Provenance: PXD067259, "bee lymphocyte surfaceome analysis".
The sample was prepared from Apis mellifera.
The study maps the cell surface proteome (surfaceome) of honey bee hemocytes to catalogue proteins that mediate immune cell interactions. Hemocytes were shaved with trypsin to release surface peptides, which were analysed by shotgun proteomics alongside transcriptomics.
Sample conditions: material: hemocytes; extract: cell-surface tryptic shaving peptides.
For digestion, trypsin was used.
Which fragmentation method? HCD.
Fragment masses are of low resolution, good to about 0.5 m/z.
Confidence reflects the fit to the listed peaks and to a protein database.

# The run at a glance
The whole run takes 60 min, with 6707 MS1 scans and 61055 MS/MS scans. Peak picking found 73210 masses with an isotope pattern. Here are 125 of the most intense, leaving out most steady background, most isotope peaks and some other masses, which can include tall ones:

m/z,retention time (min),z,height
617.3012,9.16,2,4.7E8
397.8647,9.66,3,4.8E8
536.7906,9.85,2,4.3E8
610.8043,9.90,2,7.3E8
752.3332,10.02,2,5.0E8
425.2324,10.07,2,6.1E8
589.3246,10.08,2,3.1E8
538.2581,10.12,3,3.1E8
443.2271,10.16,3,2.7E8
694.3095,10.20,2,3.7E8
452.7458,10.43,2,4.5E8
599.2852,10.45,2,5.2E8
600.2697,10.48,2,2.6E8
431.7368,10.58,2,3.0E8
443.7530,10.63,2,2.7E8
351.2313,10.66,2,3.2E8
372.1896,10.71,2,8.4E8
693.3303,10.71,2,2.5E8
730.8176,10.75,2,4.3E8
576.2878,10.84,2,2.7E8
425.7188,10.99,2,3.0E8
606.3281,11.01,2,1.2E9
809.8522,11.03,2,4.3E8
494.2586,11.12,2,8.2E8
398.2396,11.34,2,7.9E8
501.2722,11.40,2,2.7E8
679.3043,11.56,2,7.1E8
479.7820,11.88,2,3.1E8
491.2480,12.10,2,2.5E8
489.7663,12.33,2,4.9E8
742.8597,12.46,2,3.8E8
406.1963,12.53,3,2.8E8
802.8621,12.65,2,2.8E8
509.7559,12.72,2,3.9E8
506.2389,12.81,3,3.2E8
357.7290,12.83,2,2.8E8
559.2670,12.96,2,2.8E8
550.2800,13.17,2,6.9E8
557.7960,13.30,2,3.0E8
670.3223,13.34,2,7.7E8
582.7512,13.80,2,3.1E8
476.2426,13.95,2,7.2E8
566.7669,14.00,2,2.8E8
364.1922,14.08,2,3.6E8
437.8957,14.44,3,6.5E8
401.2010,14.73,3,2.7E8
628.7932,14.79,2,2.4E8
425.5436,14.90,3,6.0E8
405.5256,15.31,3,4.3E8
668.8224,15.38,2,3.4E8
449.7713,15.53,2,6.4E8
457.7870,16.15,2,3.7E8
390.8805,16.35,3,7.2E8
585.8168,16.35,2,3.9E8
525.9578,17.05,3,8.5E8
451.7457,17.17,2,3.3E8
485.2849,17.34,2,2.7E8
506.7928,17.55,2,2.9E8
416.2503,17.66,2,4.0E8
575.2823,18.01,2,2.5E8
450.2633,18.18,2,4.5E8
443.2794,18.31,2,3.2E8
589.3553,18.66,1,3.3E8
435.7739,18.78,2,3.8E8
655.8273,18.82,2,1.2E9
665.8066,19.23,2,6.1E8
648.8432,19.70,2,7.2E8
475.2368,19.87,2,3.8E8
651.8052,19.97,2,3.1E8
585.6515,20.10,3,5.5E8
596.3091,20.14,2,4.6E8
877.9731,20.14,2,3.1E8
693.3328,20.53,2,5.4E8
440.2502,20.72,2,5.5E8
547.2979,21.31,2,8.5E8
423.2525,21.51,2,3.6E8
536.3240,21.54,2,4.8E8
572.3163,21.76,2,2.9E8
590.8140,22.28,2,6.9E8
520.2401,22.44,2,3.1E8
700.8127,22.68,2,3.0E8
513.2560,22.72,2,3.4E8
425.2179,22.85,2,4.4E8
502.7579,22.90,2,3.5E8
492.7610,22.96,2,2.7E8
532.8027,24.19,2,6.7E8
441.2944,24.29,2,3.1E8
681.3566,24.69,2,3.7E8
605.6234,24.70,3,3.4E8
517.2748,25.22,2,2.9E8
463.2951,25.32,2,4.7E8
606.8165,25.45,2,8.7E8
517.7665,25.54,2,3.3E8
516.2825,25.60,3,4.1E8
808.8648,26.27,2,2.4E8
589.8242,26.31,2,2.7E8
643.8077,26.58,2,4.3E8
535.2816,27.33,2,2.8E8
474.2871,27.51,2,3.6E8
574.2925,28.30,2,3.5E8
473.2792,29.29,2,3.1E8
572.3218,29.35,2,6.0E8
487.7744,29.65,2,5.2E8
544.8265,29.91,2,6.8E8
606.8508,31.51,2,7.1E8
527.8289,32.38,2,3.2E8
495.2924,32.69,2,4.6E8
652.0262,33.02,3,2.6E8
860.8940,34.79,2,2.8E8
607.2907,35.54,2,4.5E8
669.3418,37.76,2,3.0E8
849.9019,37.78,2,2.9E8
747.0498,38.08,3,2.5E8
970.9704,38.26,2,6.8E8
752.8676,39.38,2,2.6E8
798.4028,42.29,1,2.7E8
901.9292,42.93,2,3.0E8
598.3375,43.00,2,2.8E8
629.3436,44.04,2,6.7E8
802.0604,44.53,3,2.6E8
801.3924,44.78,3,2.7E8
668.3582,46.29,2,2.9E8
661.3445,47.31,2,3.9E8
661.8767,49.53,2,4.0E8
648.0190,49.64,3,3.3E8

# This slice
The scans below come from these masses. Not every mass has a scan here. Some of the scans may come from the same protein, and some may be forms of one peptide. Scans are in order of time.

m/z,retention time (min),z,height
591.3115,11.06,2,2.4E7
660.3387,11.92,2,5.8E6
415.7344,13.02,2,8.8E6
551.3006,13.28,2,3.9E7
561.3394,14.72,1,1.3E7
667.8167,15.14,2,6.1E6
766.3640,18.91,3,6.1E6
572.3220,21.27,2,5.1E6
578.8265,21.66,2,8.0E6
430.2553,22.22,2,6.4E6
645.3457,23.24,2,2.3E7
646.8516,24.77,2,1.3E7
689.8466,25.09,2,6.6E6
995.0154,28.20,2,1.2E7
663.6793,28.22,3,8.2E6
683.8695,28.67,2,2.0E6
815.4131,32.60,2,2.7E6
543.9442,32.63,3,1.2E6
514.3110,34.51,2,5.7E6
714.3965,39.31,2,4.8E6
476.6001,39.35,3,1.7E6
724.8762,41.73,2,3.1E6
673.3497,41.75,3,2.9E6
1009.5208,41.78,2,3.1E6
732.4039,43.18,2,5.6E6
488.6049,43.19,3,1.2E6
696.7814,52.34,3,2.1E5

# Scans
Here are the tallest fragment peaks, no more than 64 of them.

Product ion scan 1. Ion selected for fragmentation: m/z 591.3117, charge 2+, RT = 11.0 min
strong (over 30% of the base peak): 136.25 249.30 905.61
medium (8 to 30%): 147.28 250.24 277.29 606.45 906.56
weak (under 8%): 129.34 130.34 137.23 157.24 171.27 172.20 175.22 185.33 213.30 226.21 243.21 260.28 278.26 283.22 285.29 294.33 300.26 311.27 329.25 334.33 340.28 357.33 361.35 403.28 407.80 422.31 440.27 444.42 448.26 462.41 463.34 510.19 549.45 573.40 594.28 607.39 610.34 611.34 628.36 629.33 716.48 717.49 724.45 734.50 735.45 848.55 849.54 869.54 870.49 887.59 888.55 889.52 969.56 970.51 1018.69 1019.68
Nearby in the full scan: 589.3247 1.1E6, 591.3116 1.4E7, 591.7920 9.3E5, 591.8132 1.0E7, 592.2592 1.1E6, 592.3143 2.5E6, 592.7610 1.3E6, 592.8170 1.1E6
Fragment annotation:
  147.28 y1
  260.28 y2
  361.35 y3
  462.41 y4
  549.45 y5
  606.45 y6
  734.50 y7
  848.55 y8
  905.61 y9
  277.29 b2
  334.33 b3
  448.26 b4
  716.48 y7-H2O
  717.49 y7-NH3
  887.59 y9-H2O
  888.55 y9-NH3
  249.30 a2
  463.34 y4 13C
  607.39 y6 13C
  735.45 y7 13C
  849.54 y8 13C
  889.52 y9-NH3 13C
  906.56 y9 13C
Rank 1: YLGNQGSTTIK
Estimated confidence: almost certain, 99%
Other candidates: none found

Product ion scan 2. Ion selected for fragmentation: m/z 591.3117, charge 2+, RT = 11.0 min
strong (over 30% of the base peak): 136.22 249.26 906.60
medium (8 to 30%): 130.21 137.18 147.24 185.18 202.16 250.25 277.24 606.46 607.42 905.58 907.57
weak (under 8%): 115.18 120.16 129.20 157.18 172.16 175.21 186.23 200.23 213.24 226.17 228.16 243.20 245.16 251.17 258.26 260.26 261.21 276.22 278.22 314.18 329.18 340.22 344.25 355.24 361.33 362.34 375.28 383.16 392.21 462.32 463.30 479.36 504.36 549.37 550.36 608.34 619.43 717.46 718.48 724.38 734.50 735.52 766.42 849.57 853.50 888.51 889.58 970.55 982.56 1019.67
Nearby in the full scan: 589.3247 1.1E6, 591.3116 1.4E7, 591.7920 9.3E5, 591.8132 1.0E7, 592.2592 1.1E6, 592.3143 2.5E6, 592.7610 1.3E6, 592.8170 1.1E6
Same precursor as scan 1 and at about the same time. Recurring here: scan 1's y1, y2, y3, y4, y5, y6, y7 and y9.
Fragment annotation:
  147.24 y1
  260.26 y2
  361.33 y3
  462.32 y4
  549.37 y5
  606.46 y6
  734.50 y7
  905.58 y9
  277.24 b2
  129.20 y1-H2O
  130.21 y1-NH3
  717.46 y7-NH3
  888.51 y9-NH3
  249.26 a2
Rank 1: YLGNQGSTTIK
Estimated confidence: almost certain, 99%
Other candidates: none found

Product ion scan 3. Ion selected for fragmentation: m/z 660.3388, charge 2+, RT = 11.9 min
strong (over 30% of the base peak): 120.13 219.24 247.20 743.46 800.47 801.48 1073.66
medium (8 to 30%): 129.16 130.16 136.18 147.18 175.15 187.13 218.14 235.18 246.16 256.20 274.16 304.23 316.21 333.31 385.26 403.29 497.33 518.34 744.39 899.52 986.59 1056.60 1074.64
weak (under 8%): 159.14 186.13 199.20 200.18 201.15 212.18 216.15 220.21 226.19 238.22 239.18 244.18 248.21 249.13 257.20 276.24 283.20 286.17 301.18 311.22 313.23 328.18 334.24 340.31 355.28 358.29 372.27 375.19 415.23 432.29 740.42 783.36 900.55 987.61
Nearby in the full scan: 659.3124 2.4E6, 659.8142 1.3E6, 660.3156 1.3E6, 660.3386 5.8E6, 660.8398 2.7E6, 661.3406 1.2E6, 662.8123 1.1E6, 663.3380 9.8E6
Fragment annotation:
  175.15 y1
  276.24 y2
  333.31 y3
  518.34 y5
  743.46 y7
  372.27 y7++
  800.47 y8
  899.52 y9
  986.59 y10
  1073.66 y11
  247.20 b2
  334.24 b3
  783.36 y8-NH3
  1056.60 y11-NH3
  403.29 b4-H2O
  219.24 a2
  316.21 b3-H2O or y3-NH3
  120.13 Imm-F
  744.39 y7 13C
  801.48 y8 13C
  900.55 y9 13C
  1074.64 y11 13C
Rank 1: VFSSVGPQGQGTR
Estimated confidence: almost certain, 99%
Other candidates: none found

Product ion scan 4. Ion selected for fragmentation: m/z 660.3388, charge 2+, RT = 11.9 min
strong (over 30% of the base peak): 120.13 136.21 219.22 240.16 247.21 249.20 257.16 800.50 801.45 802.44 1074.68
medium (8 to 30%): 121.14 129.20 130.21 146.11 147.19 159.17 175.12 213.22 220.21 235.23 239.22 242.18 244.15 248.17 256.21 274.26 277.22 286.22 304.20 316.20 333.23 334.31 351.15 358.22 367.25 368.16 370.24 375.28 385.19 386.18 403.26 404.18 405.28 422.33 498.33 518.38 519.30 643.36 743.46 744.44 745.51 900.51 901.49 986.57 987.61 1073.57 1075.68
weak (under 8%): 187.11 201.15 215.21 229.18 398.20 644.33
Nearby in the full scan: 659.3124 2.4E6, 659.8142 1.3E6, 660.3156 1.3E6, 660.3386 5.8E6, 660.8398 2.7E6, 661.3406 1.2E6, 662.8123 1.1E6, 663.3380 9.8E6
Same precursor as scan 3 and at about the same time. Recurring here: scan 3's b3, y1, y3, y5, y7, y8, y10 and y11.
Fragment annotation:
  175.12 y1
  333.23 y3
  518.38 y5
  743.46 y7
  800.50 y8
  986.57 y10
  1073.57 y11
  247.21 b2
  334.31 b3
  987.61 b10
  229.18 b2-H2O
  403.26 b4-H2O
  219.22 a2
  316.20 b3-H2O or y3-NH3
  120.13 Imm-F
Rank 1: VFSSVGPQGQGTR
Estimated confidence: almost certain, 99%
Other candidates: none found

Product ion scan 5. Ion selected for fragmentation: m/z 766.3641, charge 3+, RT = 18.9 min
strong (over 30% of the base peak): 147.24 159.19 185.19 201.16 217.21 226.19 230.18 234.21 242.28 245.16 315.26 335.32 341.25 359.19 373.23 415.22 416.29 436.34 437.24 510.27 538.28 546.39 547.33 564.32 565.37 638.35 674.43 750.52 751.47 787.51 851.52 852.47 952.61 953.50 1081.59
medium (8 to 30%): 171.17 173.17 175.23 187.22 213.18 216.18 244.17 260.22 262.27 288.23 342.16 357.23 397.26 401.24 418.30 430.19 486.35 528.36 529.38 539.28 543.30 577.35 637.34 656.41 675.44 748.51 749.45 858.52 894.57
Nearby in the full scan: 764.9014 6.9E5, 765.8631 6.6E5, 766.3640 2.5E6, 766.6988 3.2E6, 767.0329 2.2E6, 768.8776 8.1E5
Fragment annotation:
  147.24 y1
  234.21 y2
  335.32 y3
  436.34 y4
  564.32 y5
  750.52 y6
  851.52 y7
  952.61 y8
  1081.59 y9
  242.28 b2
  357.23 b3
  486.35 b4
  674.43 b6
  787.51 b7
  858.52 b8
  216.18 y2-H2O
  418.30 y4-H2O
  159.19 Imm-W
  437.24 y4 13C
  565.37 y5 13C
  675.44 b6 13C
  751.47 y6 13C
  852.47 y7 13C
  953.50 y8 13C
Rank 1: IKDESTIAENDETTWQTTSK
Estimated confidence: almost certain, 99%
Other candidates: none found

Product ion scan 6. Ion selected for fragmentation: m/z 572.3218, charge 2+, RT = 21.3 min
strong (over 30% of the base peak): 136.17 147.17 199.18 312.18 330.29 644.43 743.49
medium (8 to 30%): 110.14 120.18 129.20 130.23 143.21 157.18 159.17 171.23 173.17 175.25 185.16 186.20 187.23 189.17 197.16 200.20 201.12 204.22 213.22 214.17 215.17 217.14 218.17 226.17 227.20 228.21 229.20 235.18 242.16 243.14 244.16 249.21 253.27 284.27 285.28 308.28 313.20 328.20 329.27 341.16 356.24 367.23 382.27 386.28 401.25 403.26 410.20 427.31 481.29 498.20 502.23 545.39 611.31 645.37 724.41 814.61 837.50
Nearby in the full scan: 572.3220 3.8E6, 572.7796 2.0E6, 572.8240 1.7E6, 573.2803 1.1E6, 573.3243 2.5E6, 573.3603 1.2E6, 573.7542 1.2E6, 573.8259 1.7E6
Fragment annotation:
  147.17 y1
  218.17 y2
  403.26 y4
  502.23 y5
  644.43 y7
  743.49 y8
  814.61 y9
  217.14 b2
  330.29 b3
  401.25 b4
  129.20 y1-H2O
  386.28 y4-NH3
  199.18 b2-H2O
  312.18 b3-H2O
  837.50 b9-H2O
  189.17 a2
  645.37 y7 13C
Rank 1: DTLAVAAVNAAK
Estimated confidence: almost certain, 99%
Other candidates: none found

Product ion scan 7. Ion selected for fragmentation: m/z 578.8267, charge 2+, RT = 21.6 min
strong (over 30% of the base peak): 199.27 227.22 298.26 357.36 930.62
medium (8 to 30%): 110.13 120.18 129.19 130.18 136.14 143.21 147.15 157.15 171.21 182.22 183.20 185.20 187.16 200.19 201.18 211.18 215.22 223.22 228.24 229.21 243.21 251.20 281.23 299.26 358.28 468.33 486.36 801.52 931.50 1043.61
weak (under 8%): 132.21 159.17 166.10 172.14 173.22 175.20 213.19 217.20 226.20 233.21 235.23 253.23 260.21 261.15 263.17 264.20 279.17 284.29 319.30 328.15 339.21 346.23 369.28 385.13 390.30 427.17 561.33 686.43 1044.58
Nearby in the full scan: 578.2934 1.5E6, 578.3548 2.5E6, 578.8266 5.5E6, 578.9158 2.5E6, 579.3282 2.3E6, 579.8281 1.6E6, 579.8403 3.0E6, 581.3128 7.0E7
Fragment annotation:
  147.15 y1
  260.21 y2
  357.36 y3
  486.36 y4
  686.43 y6
  801.52 y7
  930.62 y8
  1043.61 y9
  227.22 b2
  129.19 y1-H2O
  243.21 y2-NH3
  468.33 y4-H2O
  199.27 a2
  358.28 y3 13C
  931.50 y8 13C
  1044.58 y9 13C
Rank 1: IIEDTVEPLK
Estimated confidence: almost certain, 99%
Other candidates: none found

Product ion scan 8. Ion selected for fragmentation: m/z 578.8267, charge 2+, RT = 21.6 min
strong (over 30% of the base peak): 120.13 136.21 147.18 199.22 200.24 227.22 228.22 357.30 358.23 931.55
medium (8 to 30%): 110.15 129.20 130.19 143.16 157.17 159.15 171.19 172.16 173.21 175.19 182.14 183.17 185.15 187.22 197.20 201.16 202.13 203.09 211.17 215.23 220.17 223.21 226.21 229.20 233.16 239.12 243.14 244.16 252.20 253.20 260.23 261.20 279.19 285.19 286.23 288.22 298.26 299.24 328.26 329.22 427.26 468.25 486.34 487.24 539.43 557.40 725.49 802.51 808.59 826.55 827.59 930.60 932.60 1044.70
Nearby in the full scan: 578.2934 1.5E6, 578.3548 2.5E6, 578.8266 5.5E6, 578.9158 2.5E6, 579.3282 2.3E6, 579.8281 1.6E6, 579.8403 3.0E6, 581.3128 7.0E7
Same precursor as scan 7 and at about the same time. The peaks in common include scan 7's b2, y1, y2, y3, y4 and y8.
Fragment annotation:
  147.18 y1
  260.23 y2
  357.30 y3
  486.34 y4
  930.60 y8
  227.22 b2
  129.20 y1-H2O
  243.14 y2-NH3
  468.25 y4-H2O
  199.22 a2
  328.26 a3
Rank 1: IIEDTVEPLK
Estimated confidence: almost certain, 98%
Other candidates: none found

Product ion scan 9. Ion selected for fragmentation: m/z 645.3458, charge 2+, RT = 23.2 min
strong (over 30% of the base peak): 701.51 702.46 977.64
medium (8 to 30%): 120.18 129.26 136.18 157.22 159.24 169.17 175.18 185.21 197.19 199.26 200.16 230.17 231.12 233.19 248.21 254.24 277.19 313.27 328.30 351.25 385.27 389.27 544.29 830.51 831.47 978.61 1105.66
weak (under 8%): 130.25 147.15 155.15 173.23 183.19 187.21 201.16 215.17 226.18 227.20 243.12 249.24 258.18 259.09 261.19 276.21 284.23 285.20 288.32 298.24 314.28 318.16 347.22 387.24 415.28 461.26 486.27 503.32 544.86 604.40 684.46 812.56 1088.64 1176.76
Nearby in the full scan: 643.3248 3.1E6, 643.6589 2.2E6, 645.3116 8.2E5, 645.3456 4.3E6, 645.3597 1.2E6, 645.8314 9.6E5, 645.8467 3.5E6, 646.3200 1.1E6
Fragment annotation:
  175.18 y1
  288.32 y2
  389.27 y3
  503.32 y4
  604.40 y5
  701.51 y6
  351.25 y6++
  830.51 y7
  977.64 y8
  1105.66 y9
  1176.76 y10
  185.21 b2
  313.27 b3
  486.27 y4-NH3
  684.46 y6-NH3
  812.56 y7-H2O
  1088.64 y9-NH3
  157.22 a2 or y1-H2O
  120.18 Imm-F
  702.46 y6 13C
  831.47 y7 13C
  978.61 y8 13C
Rank 1: IAQFEPTNTLR
Estimated confidence: almost certain, 99%
Other candidates: none found

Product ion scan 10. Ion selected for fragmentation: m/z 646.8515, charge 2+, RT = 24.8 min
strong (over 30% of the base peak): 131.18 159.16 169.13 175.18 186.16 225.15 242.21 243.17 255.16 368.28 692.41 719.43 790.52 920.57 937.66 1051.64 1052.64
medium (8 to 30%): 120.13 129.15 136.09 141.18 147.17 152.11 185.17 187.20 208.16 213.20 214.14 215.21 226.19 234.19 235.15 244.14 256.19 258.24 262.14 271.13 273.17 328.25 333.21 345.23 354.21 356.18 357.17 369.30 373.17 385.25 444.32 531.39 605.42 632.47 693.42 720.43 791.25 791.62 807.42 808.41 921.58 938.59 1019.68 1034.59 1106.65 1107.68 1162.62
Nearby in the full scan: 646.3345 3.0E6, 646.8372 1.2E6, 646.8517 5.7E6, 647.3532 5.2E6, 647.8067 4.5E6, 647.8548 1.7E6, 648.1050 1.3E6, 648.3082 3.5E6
Fragment annotation:
  175.18 y1
  444.32 y4
  531.39 y5
  632.47 y6
  719.43 y7
  790.52 y8
  937.66 y9
  1051.64 y10
  242.21 b2
  356.18 b3
  1019.68 b10
  920.57 y9-NH3
  1034.59 y10-NH3
  1162.62 y11-NH3
  225.15 b2-NH3
  328.25 a3
  120.13 Imm-F
  720.43 y7 13C
  921.58 y9-NH3 13C
  938.59 y9 13C
  1052.64 y10 13C
Rank 1: IQNFASTSGLVR
Estimated confidence: almost certain, 99%
Other candidates: none found

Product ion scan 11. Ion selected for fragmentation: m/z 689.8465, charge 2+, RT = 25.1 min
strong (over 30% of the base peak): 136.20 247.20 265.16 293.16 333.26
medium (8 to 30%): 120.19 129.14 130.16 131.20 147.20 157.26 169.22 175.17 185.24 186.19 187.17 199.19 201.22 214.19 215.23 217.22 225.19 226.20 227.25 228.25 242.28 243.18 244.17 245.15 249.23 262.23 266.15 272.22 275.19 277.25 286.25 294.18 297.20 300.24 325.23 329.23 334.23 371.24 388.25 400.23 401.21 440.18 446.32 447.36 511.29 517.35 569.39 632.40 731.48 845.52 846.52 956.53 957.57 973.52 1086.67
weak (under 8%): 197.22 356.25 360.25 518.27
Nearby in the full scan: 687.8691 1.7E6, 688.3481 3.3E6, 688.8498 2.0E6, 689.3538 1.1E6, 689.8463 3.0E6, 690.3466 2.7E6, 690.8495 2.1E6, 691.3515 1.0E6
Fragment annotation:
  147.20 y1
  262.23 y2
  333.26 y3
  446.32 y4
  517.35 y5
  632.40 y6
  731.48 y7
  845.52 y8
  973.52 y9
  1086.67 y10
  293.16 b2
  129.14 y1-H2O
  956.53 y9-NH3
  275.19 b2-H2O
  388.25 b3-H2O
  265.16 a2
  136.20 Imm-Y
  518.27 y5 13C
  846.52 y8 13C
  957.57 y9-NH3 13C
Rank 1: EYLQNVDAIADK
Estimated confidence: almost certain, 99%
Other candidates: none found

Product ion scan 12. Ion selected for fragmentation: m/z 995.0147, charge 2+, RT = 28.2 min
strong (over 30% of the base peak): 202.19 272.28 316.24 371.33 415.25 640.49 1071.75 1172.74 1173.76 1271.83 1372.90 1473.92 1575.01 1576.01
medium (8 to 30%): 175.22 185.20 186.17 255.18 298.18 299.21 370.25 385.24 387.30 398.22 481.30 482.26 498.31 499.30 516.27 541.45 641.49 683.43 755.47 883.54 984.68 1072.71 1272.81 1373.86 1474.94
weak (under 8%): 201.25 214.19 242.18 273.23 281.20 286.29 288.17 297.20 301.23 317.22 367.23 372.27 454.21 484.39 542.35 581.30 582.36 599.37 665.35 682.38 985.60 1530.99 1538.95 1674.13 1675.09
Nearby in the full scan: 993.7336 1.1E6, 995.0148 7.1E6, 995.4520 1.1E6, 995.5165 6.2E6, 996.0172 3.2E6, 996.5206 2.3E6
Fragment annotation:
  175.22 y1
  272.28 y2
  371.33 y3
  484.39 y4
  541.45 y5
  640.49 y6
  755.47 y7
  883.54 y8
  984.68 y9
  1071.75 y10
  1172.74 y11
  1271.83 y12
  1372.90 y13
  1473.92 y14
  1575.01 y15
  1674.13 y16
  202.19 b2
  316.24 b3
  415.25 b4
  516.27 b5
  255.18 y2-NH3
  185.20 b2-NH3
  298.18 b3-H2O
  398.22 b4-NH3
  498.31 b5-H2O
  599.37 b6-H2O
  288.17 a3
  387.30 a4
  372.27 y3 13C
  542.35 y5 13C
  641.49 y6 13C
  985.60 y9 13C
  1072.71 y10 13C
  1173.76 y11 13C
  1272.81 y12 13C
  1373.86 y13 13C
  1474.94 y14 13C
  1576.01 y15 13C
  1675.09 y16 13C
Rank 1: NSNVTTTVTSTQDVGIVPR
Estimated confidence: almost certain, 99%
Other candidates: none found

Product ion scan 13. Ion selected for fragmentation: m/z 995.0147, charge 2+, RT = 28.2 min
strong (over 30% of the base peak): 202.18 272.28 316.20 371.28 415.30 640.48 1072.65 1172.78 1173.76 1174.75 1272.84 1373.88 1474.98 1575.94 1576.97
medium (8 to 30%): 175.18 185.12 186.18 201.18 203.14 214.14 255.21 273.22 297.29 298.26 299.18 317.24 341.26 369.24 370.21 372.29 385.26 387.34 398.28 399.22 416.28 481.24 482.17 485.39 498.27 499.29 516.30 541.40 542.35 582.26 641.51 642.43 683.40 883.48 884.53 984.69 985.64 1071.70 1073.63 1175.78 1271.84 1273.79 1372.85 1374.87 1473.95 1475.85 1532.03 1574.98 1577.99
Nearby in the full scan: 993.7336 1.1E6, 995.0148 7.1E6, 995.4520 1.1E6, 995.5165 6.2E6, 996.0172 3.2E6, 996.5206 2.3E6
Same precursor as scan 12 and at about the same time. Recurring here: that scan's y8, y9, y10, y11, y12, y13, y14 and y15.
Fragment annotation:
  175.18 y1
  272.28 y2
  371.28 y3
  541.40 y5
  640.48 y6
  883.48 y8
  984.69 y9
  1071.70 y10
  1172.78 y11
  1271.84 y12
  1372.85 y13
  1473.95 y14
  1574.98 y15
  202.18 b2
  316.20 b3
  415.30 b4
  516.30 b5
  255.21 y2-NH3
  185.12 b2-NH3
  298.26 b3-H2O
  398.28 b4-NH3
  498.27 b5-H2O
  499.29 b5-NH3
  387.34 a4
  416.28 b4 13C
  641.51 y6 13C
Rank 1: NSNVTTTVTSTQDVGIVPR
Estimated confidence: almost certain, 99%
Other candidates: none found

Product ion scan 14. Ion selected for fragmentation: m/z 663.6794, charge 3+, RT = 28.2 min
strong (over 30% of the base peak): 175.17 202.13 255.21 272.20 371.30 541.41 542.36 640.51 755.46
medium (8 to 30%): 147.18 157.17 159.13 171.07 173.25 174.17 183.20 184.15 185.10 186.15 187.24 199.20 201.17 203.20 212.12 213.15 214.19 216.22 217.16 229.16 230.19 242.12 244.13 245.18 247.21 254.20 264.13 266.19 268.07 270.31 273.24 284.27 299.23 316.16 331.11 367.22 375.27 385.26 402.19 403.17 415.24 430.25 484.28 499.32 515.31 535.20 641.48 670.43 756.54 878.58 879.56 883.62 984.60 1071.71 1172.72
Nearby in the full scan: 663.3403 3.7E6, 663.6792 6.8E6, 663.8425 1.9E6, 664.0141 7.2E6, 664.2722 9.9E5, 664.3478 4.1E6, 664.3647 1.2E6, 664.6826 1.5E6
The same neutral mass as scan 12, at another charge and at about the same time. The peaks in common include that scan's y4, y5, y6, y7, y8, y9, y10 and y11.
Fragment annotation:
  175.17 y1
  272.20 y2
  371.30 y3
  484.28 y4
  541.41 y5
  640.51 y6
  755.46 y7
  883.62 y8
  984.60 y9
  1071.71 y10
  1172.72 y11
  202.13 b2
  316.16 b3
  415.24 b4
  157.17 y1-H2O
  254.20 y2-H2O
  255.21 y2-NH3
  185.10 b2-NH3
  174.17 a2
  542.36 y5 13C
  641.48 y6 13C
  756.54 y7 13C
Rank 1: NSNVTTTVTSTQDVGIVPR
Estimated confidence: almost certain, 99%
Other candidates: none found

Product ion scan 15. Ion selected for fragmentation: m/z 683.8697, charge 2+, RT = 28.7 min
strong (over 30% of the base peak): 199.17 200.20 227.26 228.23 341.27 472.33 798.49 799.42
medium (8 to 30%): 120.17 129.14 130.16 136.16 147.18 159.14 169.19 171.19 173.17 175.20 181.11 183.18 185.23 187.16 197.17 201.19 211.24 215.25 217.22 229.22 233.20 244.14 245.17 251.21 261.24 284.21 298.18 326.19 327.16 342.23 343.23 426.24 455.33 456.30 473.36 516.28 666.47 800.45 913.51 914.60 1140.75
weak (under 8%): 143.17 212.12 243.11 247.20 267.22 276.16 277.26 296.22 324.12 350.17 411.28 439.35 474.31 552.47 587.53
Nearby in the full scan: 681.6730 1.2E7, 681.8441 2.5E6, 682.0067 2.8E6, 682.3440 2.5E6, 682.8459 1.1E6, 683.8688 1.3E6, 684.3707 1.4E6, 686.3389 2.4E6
Fragment annotation:
  175.20 y1
  276.16 y2
  472.33 y4
  587.53 y5
  798.49 y7
  913.51 y8
  1140.75 y10
  227.26 b2
  341.27 b3
  666.47 b6
  455.33 y4-NH3
  324.12 b3-NH3
  552.47 b5-NH3
  199.17 a2
  473.36 y4 13C
  799.42 y7 13C
  914.60 y8 13C
Rank 1: ILNLDPNDPVTR
Estimated confidence: almost certain, 99%
Other candidates: none found

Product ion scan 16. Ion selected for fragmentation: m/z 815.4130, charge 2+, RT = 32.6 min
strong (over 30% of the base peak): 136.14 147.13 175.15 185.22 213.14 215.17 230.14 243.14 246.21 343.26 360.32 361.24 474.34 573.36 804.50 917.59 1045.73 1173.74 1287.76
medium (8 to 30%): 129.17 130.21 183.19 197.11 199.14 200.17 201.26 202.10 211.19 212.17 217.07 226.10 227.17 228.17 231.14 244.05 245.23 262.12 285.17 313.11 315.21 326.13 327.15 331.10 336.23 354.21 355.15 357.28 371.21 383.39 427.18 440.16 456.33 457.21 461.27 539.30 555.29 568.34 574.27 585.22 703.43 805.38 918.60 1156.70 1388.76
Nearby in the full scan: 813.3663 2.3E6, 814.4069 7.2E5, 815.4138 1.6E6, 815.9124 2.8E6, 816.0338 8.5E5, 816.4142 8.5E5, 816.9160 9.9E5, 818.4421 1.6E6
Fragment annotation:
  175.15 y1
  246.21 y2
  360.32 y3
  461.27 y4
  703.43 y6
  804.50 y7
  917.59 y8
  1045.73 y9
  1173.74 y10
  1287.76 y11
  230.14 b2
  343.26 b3
  585.22 b5
  228.17 y2-H2O
  1156.70 y10-NH3
  212.17 b2-H2O
  213.14 b2-NH3
  326.13 b3-NH3
  440.16 b4-NH3
  568.34 b5-NH3
  202.10 a2
  315.21 a3
  805.38 y7 13C
  918.60 y8 13C
Rank 1: DNLNQQLTEITNAR
Estimated confidence: almost certain, 99%
Other candidates: none found

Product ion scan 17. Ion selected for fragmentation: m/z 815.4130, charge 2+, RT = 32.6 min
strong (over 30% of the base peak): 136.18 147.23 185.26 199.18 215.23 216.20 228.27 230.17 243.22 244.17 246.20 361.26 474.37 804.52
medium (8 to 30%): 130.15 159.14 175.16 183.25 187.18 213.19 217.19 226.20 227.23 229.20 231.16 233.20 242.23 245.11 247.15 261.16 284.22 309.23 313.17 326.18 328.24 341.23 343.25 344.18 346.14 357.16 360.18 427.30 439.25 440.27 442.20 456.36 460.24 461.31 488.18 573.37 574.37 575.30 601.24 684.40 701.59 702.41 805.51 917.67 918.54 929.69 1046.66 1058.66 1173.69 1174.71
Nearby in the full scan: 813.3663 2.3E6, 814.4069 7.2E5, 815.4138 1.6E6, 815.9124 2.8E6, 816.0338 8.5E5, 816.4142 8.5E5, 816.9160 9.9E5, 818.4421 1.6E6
The same precursor as scan 16 and at about the same time. The peaks in common include that scan's b3, y1, y2, y3, y4, y7, y8 and y10.
Fragment annotation:
  175.16 y1
  246.20 y2
  360.18 y3
  461.31 y4
  574.37 y5
  804.52 y7
  917.67 y8
  1173.69 y10
  230.17 b2
  343.25 b3
  228.27 y2-H2O
  213.19 b2-NH3
  326.18 b3-NH3
  439.25 b4-H2O
  440.27 b4-NH3
  1174.71 y10 13C
Rank 1: DNLNQQLTEITNAR
Estimated confidence: almost certain, 99%
Other candidates: none found

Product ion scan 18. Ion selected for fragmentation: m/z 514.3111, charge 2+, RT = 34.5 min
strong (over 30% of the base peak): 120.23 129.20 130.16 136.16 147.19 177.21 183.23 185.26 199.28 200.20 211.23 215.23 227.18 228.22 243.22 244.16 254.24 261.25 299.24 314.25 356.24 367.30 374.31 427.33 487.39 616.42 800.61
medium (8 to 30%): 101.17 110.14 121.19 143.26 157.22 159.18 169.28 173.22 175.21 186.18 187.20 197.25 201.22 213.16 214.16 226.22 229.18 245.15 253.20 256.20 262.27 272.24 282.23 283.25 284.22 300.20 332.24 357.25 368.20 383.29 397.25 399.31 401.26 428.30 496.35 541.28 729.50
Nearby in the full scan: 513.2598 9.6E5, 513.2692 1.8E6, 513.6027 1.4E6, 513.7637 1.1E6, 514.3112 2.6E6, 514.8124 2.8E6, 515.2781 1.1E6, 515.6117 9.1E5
Fragment annotation:
  147.19 y1
  261.25 y2
  374.31 y3
  487.39 y4
  616.42 y5
  729.50 y6
  800.61 y7
  228.22 b2
  299.24 b3
  541.28 b5
  129.20 y1-H2O
  243.22 y2-H2O
  356.24 y3-H2O
  282.23 b3-NH3
Rank 1: LNALELINK
Estimated confidence: almost certain, 99%
Other candidates: none found

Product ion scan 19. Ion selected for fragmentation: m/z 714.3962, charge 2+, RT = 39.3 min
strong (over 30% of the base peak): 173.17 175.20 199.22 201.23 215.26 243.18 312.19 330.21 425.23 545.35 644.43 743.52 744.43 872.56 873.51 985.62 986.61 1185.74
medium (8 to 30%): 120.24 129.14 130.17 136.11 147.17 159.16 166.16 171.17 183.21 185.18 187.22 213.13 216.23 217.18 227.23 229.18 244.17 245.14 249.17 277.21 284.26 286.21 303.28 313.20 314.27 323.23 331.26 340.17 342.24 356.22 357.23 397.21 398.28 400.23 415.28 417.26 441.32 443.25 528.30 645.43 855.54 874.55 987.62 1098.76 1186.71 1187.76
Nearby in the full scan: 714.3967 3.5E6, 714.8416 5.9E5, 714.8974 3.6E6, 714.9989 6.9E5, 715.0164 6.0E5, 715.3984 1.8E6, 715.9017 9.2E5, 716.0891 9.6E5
Fragment annotation:
  175.20 y1
  303.28 y2
  417.26 y3
  545.35 y4
  644.43 y5
  743.52 y6
  872.56 y7
  985.62 y8
  1098.76 y9
  1185.74 y10
  243.18 b2
  330.21 b3
  443.25 b4
  286.21 y2-NH3
  400.23 y3-NH3
  528.30 y4-NH3
  312.19 b3-H2O
  425.23 b4-H2O
  215.26 a2
  415.28 a4
  855.54 y7-NH3 or a8
  645.43 y5 13C
  744.43 y6 13C
  873.51 y7 13C
  986.61 y8 13C
  1186.71 y10 13C
Rank 1: IESILEVVQNQR
Estimated confidence: almost certain, 99%
Other candidates: none found

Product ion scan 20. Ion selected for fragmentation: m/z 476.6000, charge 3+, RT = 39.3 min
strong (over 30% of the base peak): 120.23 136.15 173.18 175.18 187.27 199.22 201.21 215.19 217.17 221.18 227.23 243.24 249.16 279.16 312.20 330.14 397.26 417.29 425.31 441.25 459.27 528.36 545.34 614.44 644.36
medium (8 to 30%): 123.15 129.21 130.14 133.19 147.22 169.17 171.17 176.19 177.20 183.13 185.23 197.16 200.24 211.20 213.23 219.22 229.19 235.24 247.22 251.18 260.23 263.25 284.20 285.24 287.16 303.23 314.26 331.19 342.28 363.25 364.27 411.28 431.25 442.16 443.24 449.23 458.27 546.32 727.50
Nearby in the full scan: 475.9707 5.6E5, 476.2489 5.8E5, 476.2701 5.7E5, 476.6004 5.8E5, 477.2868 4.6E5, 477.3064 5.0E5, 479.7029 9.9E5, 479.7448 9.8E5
Same neutral mass as scan 19, in a different charge state and at about the same time. Shared peaks include scan 19's b2, b3, b4, y1, y2, y3, y4 and y5.
Fragment annotation:
  175.18 y1
  303.23 y2
  417.29 y3
  545.34 y4
  644.36 y5
  243.24 b2
  330.14 b3
  443.24 b4
  312.20 b3-H2O
  425.31 b4-H2O
  215.19 a2
  546.32 y4 13C
Rank 1: IESILEVVQNQR
Estimated confidence: almost certain, 99%
Other candidates: none found

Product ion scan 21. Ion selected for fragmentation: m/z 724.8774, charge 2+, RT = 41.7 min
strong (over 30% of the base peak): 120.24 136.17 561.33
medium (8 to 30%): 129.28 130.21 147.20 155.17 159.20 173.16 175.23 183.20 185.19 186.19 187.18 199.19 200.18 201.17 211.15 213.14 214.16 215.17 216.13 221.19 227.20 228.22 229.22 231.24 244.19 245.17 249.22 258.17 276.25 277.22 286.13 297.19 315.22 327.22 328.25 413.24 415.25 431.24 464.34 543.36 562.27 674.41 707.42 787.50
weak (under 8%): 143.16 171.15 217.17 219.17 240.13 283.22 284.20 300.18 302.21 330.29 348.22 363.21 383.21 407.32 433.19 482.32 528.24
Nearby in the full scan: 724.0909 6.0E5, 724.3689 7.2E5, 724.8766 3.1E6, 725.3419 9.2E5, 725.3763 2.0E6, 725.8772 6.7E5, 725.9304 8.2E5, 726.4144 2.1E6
Fragment annotation:
  147.20 y1
  276.25 y2
  407.32 y3
  464.34 y4
  561.33 y5
  674.41 y6
  787.50 y7
  201.17 b2
  348.22 b3
  258.17 y2-H2O
  183.20 b2-H2O
  330.29 b3-H2O
  431.24 b4-H2O
  173.16 a2
  120.24 Imm-F
  562.27 y5 13C
Rank 1: EAFTNVLLPGMEK
Estimated confidence: almost certain, 99%
Other candidates: none found

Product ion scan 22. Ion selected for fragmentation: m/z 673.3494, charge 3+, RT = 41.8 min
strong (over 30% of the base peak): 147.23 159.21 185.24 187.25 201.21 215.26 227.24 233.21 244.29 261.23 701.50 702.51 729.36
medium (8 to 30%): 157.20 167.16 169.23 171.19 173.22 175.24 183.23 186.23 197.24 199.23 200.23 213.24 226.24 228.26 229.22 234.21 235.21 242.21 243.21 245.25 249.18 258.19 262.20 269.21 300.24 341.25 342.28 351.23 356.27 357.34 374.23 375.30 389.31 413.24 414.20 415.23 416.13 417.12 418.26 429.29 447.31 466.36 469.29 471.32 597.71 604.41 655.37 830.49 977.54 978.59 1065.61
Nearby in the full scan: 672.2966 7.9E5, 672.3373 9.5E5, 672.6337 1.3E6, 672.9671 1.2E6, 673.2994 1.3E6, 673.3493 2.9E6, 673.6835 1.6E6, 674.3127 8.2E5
Against scan 9, the neutral mass is about 728.35 Da heavier. Shared peaks include that scan's y1, y3, y5, y6, y7 and y8.
Fragment annotation:
  175.24 y1
  389.31 y3
  604.41 y5
  701.50 y6
  830.49 y7
  977.54 y8
  469.29 b5
  729.36 b7
  157.20 y1-H2O
  183.23 a2
  702.51 y6 13C
  978.59 y8 13C
Rank 1: LPSGNPYIAQFEPTNTLR
Estimated confidence: highly likely, 90%
Other candidates: none found

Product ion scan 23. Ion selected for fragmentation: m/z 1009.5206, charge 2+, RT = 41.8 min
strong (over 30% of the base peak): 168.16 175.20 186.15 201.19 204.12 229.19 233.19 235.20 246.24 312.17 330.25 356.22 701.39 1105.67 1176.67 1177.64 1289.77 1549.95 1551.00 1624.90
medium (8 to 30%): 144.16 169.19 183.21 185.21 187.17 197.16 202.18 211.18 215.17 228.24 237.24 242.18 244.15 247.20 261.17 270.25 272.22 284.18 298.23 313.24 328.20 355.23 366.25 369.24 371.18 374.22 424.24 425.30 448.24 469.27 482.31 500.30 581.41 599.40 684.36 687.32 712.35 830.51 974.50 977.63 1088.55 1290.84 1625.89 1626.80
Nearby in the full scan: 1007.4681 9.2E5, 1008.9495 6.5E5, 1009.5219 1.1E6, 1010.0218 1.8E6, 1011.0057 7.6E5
The same neutral mass as scan 22, at another charge and at about the same time. Recurring here: that scan's b5, y1, y6, y7 and y8.
Fragment annotation:
  175.20 y1
  701.39 y6
  830.51 y7
  977.63 y8
  1105.67 y9
  1176.67 y10
  1289.77 y11
  1549.95 y13
  211.18 b2
  298.23 b3
  355.23 b4
  469.27 b5
  684.36 y6-NH3
  1088.55 y9-NH3
  712.35 b7-NH3
  183.21 a2
  270.25 a3 or y2-H2O
  1177.64 y10 13C
  1290.84 y11 13C
  1551.00 y13 13C
Rank 1: LPSGNPYIAQFEPTNTLR
Estimated confidence: almost certain, 99%
Other candidates: none found

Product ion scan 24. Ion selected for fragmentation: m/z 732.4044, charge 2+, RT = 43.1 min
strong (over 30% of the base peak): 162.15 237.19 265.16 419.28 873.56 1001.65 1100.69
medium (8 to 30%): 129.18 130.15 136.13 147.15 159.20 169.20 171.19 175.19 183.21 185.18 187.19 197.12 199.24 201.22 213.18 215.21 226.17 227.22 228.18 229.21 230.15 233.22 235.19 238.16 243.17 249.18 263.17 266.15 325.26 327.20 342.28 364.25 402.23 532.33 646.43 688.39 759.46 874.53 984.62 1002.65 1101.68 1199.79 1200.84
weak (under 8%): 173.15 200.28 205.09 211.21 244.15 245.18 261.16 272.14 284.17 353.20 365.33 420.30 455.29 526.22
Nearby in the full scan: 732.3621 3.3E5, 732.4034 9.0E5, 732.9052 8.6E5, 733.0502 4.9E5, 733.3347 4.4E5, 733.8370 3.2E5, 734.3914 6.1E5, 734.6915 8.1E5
Fragment annotation:
  175.19 y1
  419.28 y3
  532.33 y4
  646.43 y5
  759.46 y6
  873.56 y7
  1001.65 y8
  1100.69 y9
  1199.79 y10
  265.16 b2
  364.25 b3
  402.23 y3-NH3
  984.62 y8-NH3
  688.39 b6-NH3
  237.19 a2
  136.13 Imm-Y
  365.33 b3 13C
  420.30 y3 13C
  874.53 y7 13C
  1002.65 y8 13C
  1101.68 y9 13C
  1200.84 y10 13C
Rank 1: TYVVQNINLPFR
Estimated confidence: almost certain, 99%
Other candidates: none found

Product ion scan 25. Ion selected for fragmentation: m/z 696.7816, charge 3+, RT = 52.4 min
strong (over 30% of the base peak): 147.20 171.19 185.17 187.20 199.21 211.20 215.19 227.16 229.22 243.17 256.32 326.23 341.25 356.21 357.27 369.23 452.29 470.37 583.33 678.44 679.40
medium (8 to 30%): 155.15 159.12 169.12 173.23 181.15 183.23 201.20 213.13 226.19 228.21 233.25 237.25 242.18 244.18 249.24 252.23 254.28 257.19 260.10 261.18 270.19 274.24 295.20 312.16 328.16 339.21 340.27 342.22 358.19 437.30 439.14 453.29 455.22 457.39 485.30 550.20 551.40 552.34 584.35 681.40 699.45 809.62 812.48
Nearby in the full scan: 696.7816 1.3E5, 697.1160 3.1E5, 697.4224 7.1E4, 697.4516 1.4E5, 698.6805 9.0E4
Fragment annotation:
  147.20 y1
  260.10 y2
  357.27 y3
  470.37 y4
  583.33 y5
  809.62 y7
  215.19 b2
  457.39 b4
  699.45 b6
  812.48 b7
  242.18 y2-H2O
  340.27 y3-NH3
  681.40 b6-H2O
  187.20 a2
  358.19 y3 13C
Rank 1: TLLELELVPTAVILILPLK
Estimated confidence: almost certain, 99%
Other candidates: none found

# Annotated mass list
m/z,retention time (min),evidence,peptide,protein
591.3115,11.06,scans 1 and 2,YLGNQGSTTIK,UBX domain-containing protein 4 (A0A7M7TER6)
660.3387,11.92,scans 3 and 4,VFSSVGPQGQGTR,Enhancer of mRNA-decapping protein 4 (A0A7M7TFF5)
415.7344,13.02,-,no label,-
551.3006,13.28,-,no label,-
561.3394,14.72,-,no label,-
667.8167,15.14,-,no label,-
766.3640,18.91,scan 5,IKDESTIAENDETTWQTTSK,Enhancer of mRNA-decapping protein 4 (A0A7M7TFF5)
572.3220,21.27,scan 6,DTLAVAAVNAAK,Enhancer of mRNA-decapping protein 4 (A0A7M7TFF5)
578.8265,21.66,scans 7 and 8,IIEDTVEPLK,Enhancer of mRNA-decapping protein 4 (A0A7M7TFF5)
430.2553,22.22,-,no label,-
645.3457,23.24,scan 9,IAQFEPTNTLR,UBX domain-containing protein 4 (A0A7M7TER6)
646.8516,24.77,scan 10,IQNFASTSGLVR,UBX domain-containing protein 4 (A0A7M7TER6)
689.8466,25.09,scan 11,EYLQNVDAIADK,Enhancer of mRNA-decapping protein 4 (A0A7M7TFF5)
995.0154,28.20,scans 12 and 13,NSNVTTTVTSTQDVGIVPR,UBX domain-containing protein 4 (A0A7M7TER6)
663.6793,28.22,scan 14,NSNVTTTVTSTQDVGIVPR,UBX domain-containing protein 4 (A0A7M7TER6)
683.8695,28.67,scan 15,ILNLDPNDPVTR,Enhancer of mRNA-decapping protein 4 (A0A7M7TFF5)
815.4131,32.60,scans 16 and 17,DNLNQQLTEITNAR,Enhancer of mRNA-decapping protein 4 (A0A7M7TFF5)
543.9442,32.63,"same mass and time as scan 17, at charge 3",DNLNQQLTEITNAR,Enhancer of mRNA-decapping protein 4 (A0A7M7TFF5)
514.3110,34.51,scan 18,LNALELINK,Enhancer of mRNA-decapping protein 4 (A0A7M7TFF5)
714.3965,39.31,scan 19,IESILEVVQNQR,Enhancer of mRNA-decapping protein 4 (A0A7M7TFF5)
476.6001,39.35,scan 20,IESILEVVQNQR,Enhancer of mRNA-decapping protein 4 (A0A7M7TFF5)
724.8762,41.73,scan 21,EAFTNVLLPGMEK,Enhancer of mRNA-decapping protein 4 (A0A7M7TFF5)
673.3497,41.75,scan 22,LPSGNPYIAQFEPTNTLR,UBX domain-containing protein 4 (A0A7M7TER6)
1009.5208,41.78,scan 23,LPSGNPYIAQFEPTNTLR,UBX domain-containing protein 4 (A0A7M7TER6)
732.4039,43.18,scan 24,TYVVQNINLPFR,UBX domain-containing protein 4 (A0A7M7TER6)
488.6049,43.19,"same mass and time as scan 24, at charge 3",TYVVQNINLPFR,UBX domain-containing protein 4 (A0A7M7TER6)
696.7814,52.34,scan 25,TLLELELVPTAVILILPLK,UBX domain-containing protein 4 (A0A7M7TER6)

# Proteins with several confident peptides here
- Scans 1, 2, 9, 10, 12, 13, 14, 22, 23, 24 and 25: 7 peptides of UBX domain-containing protein 4 (408433, A0A7M7TER6). These scans cover residues 327-344, 348-359, 380-417, 469-480 and 482-492 of its 521 residues.
- Scans 3, 4, 5, 6, 7, 8, 11, 15, 16, 17, 18, 19, 20 and 21: 10 peptides of Enhancer of mRNA-decapping protein 4 (413099, A0A7M7TFF5). These scans cover residues 646-686, 757-766, 795-806, 815-827, 846-857, 903-916, 973-985 and 1019-1030 of its 1075 residues.